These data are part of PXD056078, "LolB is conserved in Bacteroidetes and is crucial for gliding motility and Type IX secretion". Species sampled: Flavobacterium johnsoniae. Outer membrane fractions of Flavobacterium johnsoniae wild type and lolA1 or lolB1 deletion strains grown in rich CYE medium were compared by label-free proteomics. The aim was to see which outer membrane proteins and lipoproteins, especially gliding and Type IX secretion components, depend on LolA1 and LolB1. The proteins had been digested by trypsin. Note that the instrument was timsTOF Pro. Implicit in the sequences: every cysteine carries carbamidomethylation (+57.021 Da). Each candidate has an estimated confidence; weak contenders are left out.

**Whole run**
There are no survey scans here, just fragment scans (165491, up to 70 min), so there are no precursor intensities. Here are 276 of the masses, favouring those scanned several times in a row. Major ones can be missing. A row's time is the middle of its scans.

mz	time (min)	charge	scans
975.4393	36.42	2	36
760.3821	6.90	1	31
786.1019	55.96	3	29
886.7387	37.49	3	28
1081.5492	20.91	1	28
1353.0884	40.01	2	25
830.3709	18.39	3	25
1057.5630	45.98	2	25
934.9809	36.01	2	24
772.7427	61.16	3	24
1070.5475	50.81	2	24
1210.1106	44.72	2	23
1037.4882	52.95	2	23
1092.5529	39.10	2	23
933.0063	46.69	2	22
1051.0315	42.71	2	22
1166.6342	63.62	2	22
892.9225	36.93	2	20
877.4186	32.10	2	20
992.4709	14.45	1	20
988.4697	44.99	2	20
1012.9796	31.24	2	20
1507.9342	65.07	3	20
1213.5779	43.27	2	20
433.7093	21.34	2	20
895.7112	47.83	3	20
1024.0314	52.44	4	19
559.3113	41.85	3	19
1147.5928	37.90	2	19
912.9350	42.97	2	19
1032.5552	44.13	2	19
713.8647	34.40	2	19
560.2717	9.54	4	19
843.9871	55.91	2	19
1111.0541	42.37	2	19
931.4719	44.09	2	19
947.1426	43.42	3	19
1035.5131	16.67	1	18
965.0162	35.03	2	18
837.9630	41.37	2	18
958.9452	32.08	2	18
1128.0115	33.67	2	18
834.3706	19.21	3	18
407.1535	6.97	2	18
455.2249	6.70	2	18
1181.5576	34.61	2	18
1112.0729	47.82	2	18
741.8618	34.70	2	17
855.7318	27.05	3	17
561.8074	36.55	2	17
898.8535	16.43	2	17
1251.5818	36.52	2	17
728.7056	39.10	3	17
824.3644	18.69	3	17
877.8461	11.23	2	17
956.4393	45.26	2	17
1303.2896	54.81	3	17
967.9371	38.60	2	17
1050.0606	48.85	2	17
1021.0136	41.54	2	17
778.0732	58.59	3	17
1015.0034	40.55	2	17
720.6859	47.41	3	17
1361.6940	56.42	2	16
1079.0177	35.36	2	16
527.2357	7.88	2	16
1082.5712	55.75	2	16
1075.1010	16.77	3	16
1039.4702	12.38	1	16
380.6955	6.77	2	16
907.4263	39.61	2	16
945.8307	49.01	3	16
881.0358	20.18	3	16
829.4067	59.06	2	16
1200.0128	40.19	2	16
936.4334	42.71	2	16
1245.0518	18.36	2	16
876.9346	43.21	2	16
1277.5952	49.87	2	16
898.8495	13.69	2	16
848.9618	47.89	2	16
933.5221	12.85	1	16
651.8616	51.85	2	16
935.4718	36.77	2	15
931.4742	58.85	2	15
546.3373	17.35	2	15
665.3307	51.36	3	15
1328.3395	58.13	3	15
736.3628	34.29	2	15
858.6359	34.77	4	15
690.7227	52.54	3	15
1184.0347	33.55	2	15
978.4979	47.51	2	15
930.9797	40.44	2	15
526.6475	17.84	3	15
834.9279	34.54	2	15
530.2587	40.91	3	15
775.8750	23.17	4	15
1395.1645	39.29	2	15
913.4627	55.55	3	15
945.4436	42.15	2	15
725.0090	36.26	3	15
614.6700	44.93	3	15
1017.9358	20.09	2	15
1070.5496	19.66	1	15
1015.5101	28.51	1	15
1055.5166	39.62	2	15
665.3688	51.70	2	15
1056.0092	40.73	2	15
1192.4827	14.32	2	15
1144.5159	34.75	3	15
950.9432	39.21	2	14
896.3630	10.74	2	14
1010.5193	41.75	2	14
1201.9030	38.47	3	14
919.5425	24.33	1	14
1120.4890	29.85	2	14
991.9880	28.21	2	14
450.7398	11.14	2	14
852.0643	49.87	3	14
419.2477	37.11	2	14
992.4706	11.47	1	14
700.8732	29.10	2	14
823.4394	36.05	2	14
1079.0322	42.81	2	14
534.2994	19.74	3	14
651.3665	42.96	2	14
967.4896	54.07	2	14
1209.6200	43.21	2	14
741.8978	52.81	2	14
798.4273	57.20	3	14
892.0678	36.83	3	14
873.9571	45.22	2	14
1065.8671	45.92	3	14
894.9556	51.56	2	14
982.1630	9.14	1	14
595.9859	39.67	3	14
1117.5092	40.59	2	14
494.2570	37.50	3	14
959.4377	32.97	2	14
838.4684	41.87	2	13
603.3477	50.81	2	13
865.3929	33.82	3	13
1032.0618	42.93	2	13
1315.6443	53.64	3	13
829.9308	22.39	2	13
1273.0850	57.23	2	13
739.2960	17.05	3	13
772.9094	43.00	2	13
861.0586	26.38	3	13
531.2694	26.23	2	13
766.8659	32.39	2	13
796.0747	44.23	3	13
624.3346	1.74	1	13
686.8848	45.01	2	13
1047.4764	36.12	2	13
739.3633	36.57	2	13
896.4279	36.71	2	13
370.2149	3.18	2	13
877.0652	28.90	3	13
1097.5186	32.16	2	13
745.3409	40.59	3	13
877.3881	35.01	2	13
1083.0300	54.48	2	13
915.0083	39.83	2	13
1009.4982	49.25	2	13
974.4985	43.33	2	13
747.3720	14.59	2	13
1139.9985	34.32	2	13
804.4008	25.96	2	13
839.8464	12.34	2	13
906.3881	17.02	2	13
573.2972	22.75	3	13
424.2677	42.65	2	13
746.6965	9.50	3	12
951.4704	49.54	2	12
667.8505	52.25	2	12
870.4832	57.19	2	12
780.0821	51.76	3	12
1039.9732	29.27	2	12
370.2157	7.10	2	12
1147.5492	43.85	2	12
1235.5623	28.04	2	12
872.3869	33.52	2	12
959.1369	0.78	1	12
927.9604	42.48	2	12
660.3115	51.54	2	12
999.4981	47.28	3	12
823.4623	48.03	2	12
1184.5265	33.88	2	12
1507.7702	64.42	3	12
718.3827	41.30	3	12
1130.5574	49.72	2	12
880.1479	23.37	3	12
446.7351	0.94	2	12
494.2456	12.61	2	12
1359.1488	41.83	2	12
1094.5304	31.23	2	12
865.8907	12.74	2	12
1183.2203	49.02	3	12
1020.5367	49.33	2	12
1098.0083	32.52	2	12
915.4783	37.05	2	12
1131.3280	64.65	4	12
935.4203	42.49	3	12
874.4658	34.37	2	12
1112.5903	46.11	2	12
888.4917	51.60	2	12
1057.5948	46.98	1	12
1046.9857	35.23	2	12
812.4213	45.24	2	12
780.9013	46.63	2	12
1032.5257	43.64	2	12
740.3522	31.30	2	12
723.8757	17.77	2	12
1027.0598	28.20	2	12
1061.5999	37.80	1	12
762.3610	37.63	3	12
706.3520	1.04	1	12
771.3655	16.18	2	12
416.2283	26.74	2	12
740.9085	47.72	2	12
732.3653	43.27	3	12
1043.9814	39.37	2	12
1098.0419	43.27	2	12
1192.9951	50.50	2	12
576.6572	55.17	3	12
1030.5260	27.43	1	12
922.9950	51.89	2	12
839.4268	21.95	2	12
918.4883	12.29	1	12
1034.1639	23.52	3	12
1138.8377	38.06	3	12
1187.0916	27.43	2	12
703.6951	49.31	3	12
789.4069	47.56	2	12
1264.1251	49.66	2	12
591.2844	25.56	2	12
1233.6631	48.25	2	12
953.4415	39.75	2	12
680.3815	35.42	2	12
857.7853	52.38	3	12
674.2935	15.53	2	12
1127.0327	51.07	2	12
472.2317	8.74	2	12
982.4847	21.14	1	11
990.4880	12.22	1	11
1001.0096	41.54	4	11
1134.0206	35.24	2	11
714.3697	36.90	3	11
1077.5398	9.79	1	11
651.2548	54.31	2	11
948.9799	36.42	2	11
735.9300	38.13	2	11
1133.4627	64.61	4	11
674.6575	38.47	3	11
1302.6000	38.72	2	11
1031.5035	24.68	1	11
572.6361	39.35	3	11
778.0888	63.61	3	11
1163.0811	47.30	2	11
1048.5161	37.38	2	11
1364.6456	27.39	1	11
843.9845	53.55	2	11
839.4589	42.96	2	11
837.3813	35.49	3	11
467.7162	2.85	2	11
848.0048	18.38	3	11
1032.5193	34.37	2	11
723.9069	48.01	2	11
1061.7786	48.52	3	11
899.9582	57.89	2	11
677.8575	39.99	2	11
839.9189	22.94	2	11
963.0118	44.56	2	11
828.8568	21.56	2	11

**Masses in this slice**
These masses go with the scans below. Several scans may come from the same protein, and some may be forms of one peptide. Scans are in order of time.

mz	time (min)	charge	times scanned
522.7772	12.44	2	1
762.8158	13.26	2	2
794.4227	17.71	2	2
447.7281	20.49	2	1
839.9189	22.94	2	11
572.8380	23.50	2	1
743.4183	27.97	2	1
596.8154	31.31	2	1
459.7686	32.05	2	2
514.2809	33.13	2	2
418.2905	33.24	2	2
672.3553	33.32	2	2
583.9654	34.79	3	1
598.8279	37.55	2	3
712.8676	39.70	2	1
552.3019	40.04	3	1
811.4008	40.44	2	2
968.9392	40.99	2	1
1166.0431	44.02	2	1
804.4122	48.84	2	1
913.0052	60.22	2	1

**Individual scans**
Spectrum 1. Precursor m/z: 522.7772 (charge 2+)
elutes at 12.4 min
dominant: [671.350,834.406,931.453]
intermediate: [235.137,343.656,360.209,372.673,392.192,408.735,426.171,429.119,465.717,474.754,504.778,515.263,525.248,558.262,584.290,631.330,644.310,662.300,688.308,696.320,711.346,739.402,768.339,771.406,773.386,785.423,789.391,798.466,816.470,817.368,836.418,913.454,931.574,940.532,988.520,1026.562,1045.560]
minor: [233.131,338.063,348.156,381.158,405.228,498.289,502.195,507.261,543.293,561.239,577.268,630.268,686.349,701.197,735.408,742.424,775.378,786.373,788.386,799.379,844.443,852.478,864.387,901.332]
Ranking:
- LPYSSNHVK | 60%
- another sequence or form | 40%
Protein: Two component regulator three Y domain protein (Fjoh_1559, A5FJN1), if the peptide is right
Annotation: {"y6": 671.350, "y7": 834.406, "y8": 931.453, "b7": 799.379, "y7-NH3": 817.368, "y8-H2O": 913.454, "b6-H2O": 644.310, "int. PYS": 348.156, "int. SSNH": 426.171}

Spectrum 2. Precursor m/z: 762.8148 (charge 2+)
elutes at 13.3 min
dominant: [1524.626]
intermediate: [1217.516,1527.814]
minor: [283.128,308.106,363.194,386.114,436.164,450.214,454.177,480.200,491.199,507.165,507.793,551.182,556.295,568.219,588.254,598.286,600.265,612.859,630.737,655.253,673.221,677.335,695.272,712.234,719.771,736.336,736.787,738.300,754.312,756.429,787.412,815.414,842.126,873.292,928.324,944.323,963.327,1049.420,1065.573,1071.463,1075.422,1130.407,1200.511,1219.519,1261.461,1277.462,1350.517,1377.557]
Ranking:
- FCENCHNISDTK | 99%
Protein: Recombination protein RecR (recR, A5FN24)
Annotation: {"y3": 363.194, "y4": 450.214, "y6": 677.335, "y10": 1217.516, "y11": 1377.557, "b2": 308.106, "b4": 551.182, "b8": 1075.422, "b10": 1277.462, "y9-NH3": 1071.463, "y10-NH3": 1200.511, "y10-H2O++": 600.265, "b7-H2O": 944.323, "prec-NH3++": 754.312}

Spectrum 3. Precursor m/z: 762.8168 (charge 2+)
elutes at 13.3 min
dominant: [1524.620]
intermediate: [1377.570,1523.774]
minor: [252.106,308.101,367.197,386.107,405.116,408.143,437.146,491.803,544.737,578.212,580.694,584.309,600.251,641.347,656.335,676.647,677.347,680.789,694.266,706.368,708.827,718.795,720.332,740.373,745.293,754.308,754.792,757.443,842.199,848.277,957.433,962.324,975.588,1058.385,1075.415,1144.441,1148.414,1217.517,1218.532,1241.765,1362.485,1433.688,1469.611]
Same precursor as scan 2 and at about the same time. Shared peaks include scan 2's b2, b8, y6, y10 and y11.
Ranking:
- FCENCHNISDTK | 99%
Protein: Recombination protein RecR (recR, A5FN24)
Annotation: {"y6": 677.347, "y9++": 544.737, "y10": 1217.517, "y11": 1377.570, "b2": 308.101, "b3": 437.146, "b6": 848.277, "b7": 962.324, "b8": 1075.415, "y10-H2O++": 600.251, "b8-NH3": 1058.385, "b9-H2O": 1144.441, "prec-NH3++": 754.308, "prec": 1524.620}

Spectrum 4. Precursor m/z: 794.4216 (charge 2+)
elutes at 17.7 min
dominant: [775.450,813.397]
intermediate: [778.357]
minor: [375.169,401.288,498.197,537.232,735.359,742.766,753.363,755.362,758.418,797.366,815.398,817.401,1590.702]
Ranking: unassigned

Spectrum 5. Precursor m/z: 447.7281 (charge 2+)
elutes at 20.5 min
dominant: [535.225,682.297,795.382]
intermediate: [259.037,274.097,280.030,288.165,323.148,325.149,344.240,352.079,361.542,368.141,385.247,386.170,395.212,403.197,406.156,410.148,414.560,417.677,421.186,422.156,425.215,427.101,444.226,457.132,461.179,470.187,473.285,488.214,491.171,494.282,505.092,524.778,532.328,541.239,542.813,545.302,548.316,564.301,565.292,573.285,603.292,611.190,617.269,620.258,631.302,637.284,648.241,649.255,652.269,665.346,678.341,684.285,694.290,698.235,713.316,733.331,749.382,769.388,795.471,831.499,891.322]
Ranking:
- VLFNCNK | 98%
Protein: Uncharacterized protein (Fjoh_1866, A5FIS5)
Annotation: {"y3": 421.186, "y4": 535.225, "y5": 682.297, "y6": 795.382, "b5-NH3": 617.269}

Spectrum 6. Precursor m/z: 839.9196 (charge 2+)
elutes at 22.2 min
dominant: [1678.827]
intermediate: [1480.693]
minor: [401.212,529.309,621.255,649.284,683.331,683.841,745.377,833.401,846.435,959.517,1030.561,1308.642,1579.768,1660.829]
Ranking: unassigned
Some peaks fit a peptide that may have been co-isolated: VVNGYDAITTDKPER (2+), giving y3 401.212, y4 529.309, y7 846.435, y8 959.517, y11 1308.642

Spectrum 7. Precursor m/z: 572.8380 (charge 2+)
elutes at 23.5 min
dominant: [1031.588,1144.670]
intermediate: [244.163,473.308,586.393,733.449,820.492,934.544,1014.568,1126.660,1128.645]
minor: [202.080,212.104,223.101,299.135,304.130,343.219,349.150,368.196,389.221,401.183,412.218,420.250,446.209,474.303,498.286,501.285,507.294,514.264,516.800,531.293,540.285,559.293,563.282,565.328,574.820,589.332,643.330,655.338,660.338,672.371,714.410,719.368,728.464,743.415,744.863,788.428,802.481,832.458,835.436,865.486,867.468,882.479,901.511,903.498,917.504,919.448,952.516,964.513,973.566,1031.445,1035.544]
Ranking:
- IPNSFITKPK | 99%
Protein: Two component regulator three Y domain protein (Fjoh_1559, A5FJN1)
Annotation: {"y2": 244.163, "y4": 473.308, "y5": 586.393, "y7": 820.492, "y8": 934.544, "y9": 1031.588, "b4": 412.218, "b5": 559.293, "b6": 672.371, "b8": 901.511, "y7-H2O": 802.481, "y8-NH3": 917.504, "y9-NH3": 1014.568, "y9-H2O++": 507.294, "b6-NH3": 655.338, "a5": 531.293, "prec": 1144.670, "int. NS": 202.080, "int. PN": 212.104, "int. PNS": 299.135, "int. NSF": 349.150, "int. PNSFIT": 660.338}

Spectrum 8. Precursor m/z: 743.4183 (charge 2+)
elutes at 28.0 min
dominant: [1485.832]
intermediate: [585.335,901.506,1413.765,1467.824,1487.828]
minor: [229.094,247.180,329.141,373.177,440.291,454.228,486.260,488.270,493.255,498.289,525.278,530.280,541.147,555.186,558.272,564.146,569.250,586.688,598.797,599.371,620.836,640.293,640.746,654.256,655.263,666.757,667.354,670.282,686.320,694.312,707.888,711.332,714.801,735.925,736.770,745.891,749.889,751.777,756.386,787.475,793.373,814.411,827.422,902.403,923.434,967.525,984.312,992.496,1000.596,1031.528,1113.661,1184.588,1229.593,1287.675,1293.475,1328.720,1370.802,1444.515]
Ranking:
- DKELVNNSLQVVK | 90%
Protein: Two component regulator three Y domain protein (Fjoh_1559, A5FJN1)
Annotation: {"y7": 787.475, "y8": 901.506, "y9": 1000.596, "y10": 1113.661, "y12": 1370.802, "b3": 373.177, "b4": 486.260, "b5": 585.335, "b11++": 620.836, "prec": 1485.832}

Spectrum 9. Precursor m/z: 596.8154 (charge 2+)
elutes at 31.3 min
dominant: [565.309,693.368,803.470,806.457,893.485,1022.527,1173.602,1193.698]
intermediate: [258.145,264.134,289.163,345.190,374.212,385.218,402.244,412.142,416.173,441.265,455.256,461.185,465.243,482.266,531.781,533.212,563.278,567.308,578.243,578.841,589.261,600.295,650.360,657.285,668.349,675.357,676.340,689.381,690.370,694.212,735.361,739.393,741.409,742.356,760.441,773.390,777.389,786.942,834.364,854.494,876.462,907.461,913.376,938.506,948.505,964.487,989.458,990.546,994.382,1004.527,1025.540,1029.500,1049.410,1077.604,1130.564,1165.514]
Ranking:
- GIESLQYINR | 99%
Protein: Two component regulator three Y domain protein (Fjoh_1559, A5FJN1)
Annotation: {"y2": 289.163, "y3": 402.244, "y4": 565.309, "y5": 693.368, "y6": 806.457, "y7": 893.485, "y8": 1022.527, "y3-NH3": 385.218, "y5-NH3": 676.340, "y7-NH3": 876.462, "b5-H2O": 482.266, "b7-H2O": 773.390}

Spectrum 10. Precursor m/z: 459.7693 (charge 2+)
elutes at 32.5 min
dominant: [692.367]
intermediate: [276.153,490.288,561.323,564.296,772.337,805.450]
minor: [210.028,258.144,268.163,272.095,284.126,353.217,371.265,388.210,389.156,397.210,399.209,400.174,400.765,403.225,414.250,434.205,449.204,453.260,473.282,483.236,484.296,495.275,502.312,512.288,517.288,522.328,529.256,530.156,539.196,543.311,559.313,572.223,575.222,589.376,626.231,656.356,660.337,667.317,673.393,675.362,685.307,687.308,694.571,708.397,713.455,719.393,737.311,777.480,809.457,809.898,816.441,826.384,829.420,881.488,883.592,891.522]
Ranking:
- LLMATLEK | 99%
Protein: Two component regulator three Y domain protein (Fjoh_1559, A5FJN1)
Annotation: {"y2": 276.153, "y4": 490.288, "y5": 561.323, "y6": 692.367, "y7": 805.450, "y7++": 403.225, "y2-H2O": 258.144, "y5-H2O": 543.311, "b5-H2O": 512.288}

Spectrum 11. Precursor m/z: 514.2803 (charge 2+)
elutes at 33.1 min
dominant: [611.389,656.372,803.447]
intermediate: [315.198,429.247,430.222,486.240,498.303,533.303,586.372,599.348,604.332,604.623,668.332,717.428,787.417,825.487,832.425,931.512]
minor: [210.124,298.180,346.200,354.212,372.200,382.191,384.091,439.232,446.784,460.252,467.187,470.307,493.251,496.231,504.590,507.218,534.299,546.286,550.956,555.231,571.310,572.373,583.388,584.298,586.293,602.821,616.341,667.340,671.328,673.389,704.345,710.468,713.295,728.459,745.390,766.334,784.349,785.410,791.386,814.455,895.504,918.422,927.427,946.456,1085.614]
Ranking:
- KNENIAPNK | 90%
Protein: Uncharacterized protein (BKM63_19665, A0A1J7CF72)
Annotation: {"y4": 429.247, "y6": 656.372, "y7": 785.410, "b4": 486.240}
Probably mixed in: LRDLIVDIAEEKK (3+), giving b4 498.303, y5 604.332, b5 611.389, b7 825.487, y8 931.512

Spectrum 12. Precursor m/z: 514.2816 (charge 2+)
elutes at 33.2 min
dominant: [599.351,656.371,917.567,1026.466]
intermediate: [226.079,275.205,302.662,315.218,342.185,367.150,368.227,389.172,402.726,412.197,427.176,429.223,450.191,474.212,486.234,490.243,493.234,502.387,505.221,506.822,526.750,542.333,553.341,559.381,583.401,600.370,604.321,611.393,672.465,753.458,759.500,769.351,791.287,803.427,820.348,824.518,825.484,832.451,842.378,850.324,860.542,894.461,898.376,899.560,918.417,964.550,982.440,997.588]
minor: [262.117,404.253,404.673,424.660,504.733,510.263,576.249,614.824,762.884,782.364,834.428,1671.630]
Ranking:
- KNENIAPNK | 75%
- another sequence or form | 25%
Protein: Uncharacterized protein (BKM63_19665, A0A1J7CF72), if the peptide is right
Annotation: {"y5": 542.333, "y6": 656.371, "b4": 486.234}

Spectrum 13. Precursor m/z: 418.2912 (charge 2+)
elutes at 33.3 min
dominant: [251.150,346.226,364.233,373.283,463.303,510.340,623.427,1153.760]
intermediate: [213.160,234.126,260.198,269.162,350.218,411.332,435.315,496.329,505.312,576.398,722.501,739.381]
Ranking:
- LVLHLLK | 90%
Protein: Recombination protein RecR (recR, A5FN24)
Annotation: {"y2": 260.198, "y3": 373.283, "y4": 510.340, "y5": 623.427, "y6": 722.501, "b2": 213.160, "b4": 463.303, "b5": 576.398, "int. LH": 251.150, "int. VLH": 350.218, "int. LHL": 364.233}

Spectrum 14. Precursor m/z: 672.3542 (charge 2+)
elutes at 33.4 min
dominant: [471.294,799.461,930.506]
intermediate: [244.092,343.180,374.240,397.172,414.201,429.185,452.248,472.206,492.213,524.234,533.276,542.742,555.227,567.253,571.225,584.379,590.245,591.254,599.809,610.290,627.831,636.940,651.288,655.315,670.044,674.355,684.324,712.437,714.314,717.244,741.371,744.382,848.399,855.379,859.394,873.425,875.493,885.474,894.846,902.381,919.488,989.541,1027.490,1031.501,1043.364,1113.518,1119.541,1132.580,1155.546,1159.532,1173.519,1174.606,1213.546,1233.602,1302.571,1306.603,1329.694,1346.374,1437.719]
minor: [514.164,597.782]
Ranking:
- AVNEMSQLPGIGK | 99%
Protein: Recombination protein RecR (recR, A5FN24)
Annotation: {"y4": 374.240, "y5": 471.294, "y6": 584.379, "y7": 712.437, "y8": 799.461, "y9": 930.506, "b4": 414.201, "b8": 873.425, "b10": 1027.490, "y12-H2O++": 627.831, "b4-NH3": 397.172}

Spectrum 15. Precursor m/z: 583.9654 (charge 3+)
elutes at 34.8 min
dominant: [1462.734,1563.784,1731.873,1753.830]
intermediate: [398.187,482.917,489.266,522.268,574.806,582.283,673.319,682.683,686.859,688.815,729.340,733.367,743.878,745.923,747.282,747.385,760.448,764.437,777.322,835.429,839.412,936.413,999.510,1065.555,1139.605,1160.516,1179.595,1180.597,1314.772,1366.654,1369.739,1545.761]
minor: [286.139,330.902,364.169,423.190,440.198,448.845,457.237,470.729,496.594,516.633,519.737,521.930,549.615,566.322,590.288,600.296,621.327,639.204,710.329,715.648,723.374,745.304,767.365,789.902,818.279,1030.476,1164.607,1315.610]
Ranking:
- SVTPWNTEANDFIKK | 90%
Protein: Two component regulator three Y domain protein (Fjoh_1559, A5FJN1)
Annotation: {"y6": 764.437, "y9": 1065.555, "y10": 1179.595, "y12": 1462.734, "y13": 1563.784, "y13+++": 521.930, "y13-H2O": 1545.761, "y10 isotope": 1180.597}

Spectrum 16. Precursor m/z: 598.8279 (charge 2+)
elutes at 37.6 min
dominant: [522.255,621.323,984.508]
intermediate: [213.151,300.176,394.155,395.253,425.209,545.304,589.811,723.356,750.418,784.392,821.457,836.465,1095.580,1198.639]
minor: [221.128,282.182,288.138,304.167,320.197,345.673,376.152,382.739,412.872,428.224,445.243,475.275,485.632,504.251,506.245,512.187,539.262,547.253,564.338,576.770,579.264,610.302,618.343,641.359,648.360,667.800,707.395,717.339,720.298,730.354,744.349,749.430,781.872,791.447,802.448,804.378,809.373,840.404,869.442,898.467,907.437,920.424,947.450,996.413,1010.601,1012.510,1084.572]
Ranking:
- IVSLYVPYDK | 99%
Protein: Uncharacterized protein (Fjoh_1866, A5FIS5)
Annotation: {"y3": 425.209, "y4": 522.255, "y5": 621.323, "y6": 784.392, "y8": 984.508, "y4-H2O": 504.251, "b3-H2O": 282.182, "int. PYD": 376.152}

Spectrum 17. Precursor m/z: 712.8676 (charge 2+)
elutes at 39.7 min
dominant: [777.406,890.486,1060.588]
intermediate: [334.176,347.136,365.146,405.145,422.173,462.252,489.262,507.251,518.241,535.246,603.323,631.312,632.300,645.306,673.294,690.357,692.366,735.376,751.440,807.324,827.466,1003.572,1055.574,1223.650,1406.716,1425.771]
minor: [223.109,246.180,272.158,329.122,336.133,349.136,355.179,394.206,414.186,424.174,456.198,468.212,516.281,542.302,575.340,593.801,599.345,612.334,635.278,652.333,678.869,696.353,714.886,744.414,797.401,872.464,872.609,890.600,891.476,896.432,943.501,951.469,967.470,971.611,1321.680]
Ranking:
- NSYGIISDISEVK | 99%
Protein: Two component regulator three Y domain protein (Fjoh_1559, A5FJN1)
Annotation: {"y2": 246.180, "y4": 462.252, "y5": 575.340, "y6": 690.357, "y7": 777.406, "y8": 890.486, "y9": 1003.572, "y10": 1060.588, "y11": 1223.650, "y11++": 612.334, "b3": 365.146, "b4": 422.173, "b5": 535.246, "b7": 735.376, "y8-H2O": 872.464, "y11-H2O++": 603.323, "b3-H2O": 347.136, "b4-NH3": 405.145, "b6-NH3": 631.312, "int. YGI": 334.176}

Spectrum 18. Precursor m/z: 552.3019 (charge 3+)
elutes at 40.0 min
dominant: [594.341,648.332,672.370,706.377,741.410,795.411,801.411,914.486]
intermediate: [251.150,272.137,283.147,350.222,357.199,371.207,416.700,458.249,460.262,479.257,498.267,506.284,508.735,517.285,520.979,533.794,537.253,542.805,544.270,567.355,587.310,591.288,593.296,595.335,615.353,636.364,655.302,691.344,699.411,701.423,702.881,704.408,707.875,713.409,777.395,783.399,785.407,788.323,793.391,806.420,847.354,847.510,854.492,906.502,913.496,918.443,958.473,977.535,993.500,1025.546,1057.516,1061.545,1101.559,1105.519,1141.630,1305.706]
Ranking:
- HLVPFFIETSSLHK | 99%
Protein: Ribosome maturation factor RimM (rimM, A5FKD8)
Annotation: {"y6": 672.370, "y7": 801.411, "y8": 914.486, "y11": 1305.706, "y12++": 702.881, "b2": 251.150, "b3": 350.222, "b5": 594.341, "b6": 741.410, "b6++": 371.207, "b7": 854.492, "b9++": 542.805, "y7-H2O": 783.399, "b9-H2O++": 533.794}

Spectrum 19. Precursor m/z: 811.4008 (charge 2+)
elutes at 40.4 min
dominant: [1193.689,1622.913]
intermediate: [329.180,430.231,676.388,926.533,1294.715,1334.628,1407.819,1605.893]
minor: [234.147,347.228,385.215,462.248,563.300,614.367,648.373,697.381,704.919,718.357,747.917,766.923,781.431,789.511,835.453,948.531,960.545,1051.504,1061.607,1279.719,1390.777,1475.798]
Ranking:
- SVTPWNTEANDFIK | 90%
Protein: Two component regulator three Y domain protein (Fjoh_1559, A5FJN1)
Annotation: {"y9": 1051.504, "y11": 1334.628, "y12++": 718.357, "b4": 385.215}
Probably mixed in: TNITPAVHIITDLSK (2+), giving y2 234.147, b3 329.180, y3 347.228, b4 430.231, y5 563.300, y6 676.388, y8 926.533, y11 1193.689, y13 1407.819

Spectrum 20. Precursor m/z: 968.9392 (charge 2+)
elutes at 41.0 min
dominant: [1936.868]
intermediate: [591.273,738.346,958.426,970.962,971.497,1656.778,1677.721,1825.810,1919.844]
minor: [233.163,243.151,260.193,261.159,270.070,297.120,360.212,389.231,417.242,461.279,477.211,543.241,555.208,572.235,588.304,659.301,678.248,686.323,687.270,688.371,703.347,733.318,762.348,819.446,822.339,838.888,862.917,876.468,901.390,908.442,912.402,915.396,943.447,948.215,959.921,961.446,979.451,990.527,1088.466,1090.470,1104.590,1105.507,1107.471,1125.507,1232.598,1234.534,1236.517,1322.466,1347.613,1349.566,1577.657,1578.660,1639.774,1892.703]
Ranking:
- IFVGGNDEFGYFNSDQK | 99%
Protein: Two component regulator three Y domain protein (Fjoh_1559, A5FJN1)
Annotation: {"y5": 591.273, "y6": 738.346, "y7": 901.390, "y8": 958.426, "y9": 1105.507, "y10": 1234.534, "y11": 1349.566, "y14": 1577.657, "y16++": 912.402, "b2": 261.159, "b4": 417.242, "b6": 588.304, "b7": 703.347, "b9": 979.451, "y9-NH3": 1088.466, "b2-H2O": 243.151, "b7-NH3": 686.323, "b9-H2O": 961.446, "a2": 233.163, "prec-H2O++": 959.921, "prec": 1936.868, "y14 isotope": 1578.660}

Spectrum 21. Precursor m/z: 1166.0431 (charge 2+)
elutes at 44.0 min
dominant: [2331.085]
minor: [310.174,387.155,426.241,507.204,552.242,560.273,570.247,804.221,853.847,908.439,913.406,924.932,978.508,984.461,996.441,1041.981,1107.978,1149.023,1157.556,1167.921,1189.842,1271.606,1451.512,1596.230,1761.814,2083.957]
Ranking:
- FTFSSPTYENQENLLYSYK | 90%
Protein: Two component regulator three Y domain protein (Fjoh_1559, A5FJN1)
Annotation: {"y2": 310.174, "y4": 560.273, "y9": 1157.556, "y10": 1271.606, "y14": 1761.814, "y15++": 924.932, "y17++": 1041.981, "b5": 570.247, "b5-H2O": 552.242, "b8-H2O": 913.406}

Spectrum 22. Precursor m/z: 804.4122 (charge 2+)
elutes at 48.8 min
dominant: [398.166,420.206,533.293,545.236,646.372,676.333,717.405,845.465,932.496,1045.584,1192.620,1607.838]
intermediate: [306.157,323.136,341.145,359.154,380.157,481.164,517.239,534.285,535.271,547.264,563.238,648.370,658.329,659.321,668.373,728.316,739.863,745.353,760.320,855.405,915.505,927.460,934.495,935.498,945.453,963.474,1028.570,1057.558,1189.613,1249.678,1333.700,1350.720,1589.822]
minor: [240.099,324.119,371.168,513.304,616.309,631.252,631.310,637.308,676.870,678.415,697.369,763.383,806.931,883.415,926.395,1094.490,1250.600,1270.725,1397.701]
Ranking:
- EQTGFLSQALLNMR | 99%
Protein: Recombination protein RecR (recR, A5FN24)
Annotation: {"y2": 306.157, "y3": 420.206, "y4": 533.293, "y5": 646.372, "y6": 717.405, "y7": 845.465, "y8": 932.496, "y9": 1045.584, "y11": 1249.678, "y12": 1350.720, "b3": 359.154, "b5": 563.238, "b6": 676.333, "y9-NH3": 1028.570, "y12-NH3": 1333.700, "b2-H2O": 240.099, "b3-H2O": 341.145, "b4-H2O": 398.166, "b5-H2O": 545.236, "b6-H2O": 658.329, "b7-H2O": 745.353}

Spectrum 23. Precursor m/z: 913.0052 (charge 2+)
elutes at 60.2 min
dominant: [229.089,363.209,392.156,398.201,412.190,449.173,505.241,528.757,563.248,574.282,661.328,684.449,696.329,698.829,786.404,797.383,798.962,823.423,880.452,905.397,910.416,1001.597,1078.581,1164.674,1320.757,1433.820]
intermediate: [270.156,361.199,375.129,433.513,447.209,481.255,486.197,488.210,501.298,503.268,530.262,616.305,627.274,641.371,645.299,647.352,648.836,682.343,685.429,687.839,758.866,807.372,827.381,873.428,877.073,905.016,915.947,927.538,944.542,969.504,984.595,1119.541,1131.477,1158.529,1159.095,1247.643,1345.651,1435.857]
Ranking:
- NNYIGVYGFLPLIVDK | 90%
Protein: Outer membrane protein beta-barrel domain-containing protein (Fjoh_3792, A5FDB6)
Annotation: {"y9": 1001.597, "y9++": 501.298, "y10": 1164.674, "y12": 1320.757, "y13": 1433.820, "y14++": 798.962, "b2": 229.089, "b3": 392.156, "b4": 505.241, "b6": 661.328, "y8-NH3": 927.538, "y9-NH3": 984.595, "b3-NH3": 375.129, "b4-NH3": 488.210, "b7-NH3": 807.372}

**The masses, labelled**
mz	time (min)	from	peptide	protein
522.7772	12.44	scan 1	LPYSSNHVK (uncertain)	Two component regulator three Y domain protein (A5FJN1), if the peptide is right
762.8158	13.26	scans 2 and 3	FCENCHNISDTK	recR
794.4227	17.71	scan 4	unknown	-
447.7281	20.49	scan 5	VLFNCNK	Uncharacterized protein (A5FIS5)
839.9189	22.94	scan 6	unknown	-
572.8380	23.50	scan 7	IPNSFITKPK	Two component regulator three Y domain protein (A5FJN1)
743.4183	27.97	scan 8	DKELVNNSLQVVK	Two component regulator three Y domain protein (A5FJN1)
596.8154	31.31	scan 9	GIESLQYINR	Two component regulator three Y domain protein (A5FJN1)
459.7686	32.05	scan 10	LLMATLEK	Two component regulator three Y domain protein (A5FJN1)
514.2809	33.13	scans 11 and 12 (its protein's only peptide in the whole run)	KNENIAPNK	Uncharacterized protein (A0A1J7CF72) (rests on one peptide)
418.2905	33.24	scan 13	LVLHLLK	recR
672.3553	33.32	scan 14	AVNEMSQLPGIGK	recR
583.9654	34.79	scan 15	SVTPWNTEANDFIKK	Two component regulator three Y domain protein (A5FJN1)
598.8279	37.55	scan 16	IVSLYVPYDK	Uncharacterized protein (A5FIS5)
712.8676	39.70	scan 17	NSYGIISDISEVK	Two component regulator three Y domain protein (A5FJN1)
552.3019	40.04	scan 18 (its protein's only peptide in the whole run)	HLVPFFIETSSLHK	rimM (rests on one peptide)
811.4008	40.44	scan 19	SVTPWNTEANDFIK	Two component regulator three Y domain protein (A5FJN1)
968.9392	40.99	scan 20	IFVGGNDEFGYFNSDQK	Two component regulator three Y domain protein (A5FJN1)
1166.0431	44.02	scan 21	FTFSSPTYENQENLLYSYK	Two component regulator three Y domain protein (A5FJN1)
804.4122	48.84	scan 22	EQTGFLSQALLNMR	recR
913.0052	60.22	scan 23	NNYIGVYGFLPLIVDK	Outer membrane protein beta-barrel domain-containing protein (A5FDB6)

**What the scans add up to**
- Scans 2, 3, 13, 14 and 22: 4 peptides of Recombination protein RecR (recR, A5FN24). These scans cover residues 11-23, 29-35, 39-52 and 57-68 of its 206 residues.
- Scans 5 and 16: 2 peptides of Uncharacterized protein (Fjoh_1866, A5FIS5). These scans cover residues 79-95 of its 101 residues.
- Scans 7, 8, 9, 10, 15, 17, 19, 20 and 21: 9 peptides of Two component regulator three Y domain protein (Fjoh_1559, A5FJN1). These scans cover residues 95-111, 221-228, 237-251, 506-515, 625-634, 670-688, 723-735 and 820-832 of its 959 residues. Scan 1 may belong here too.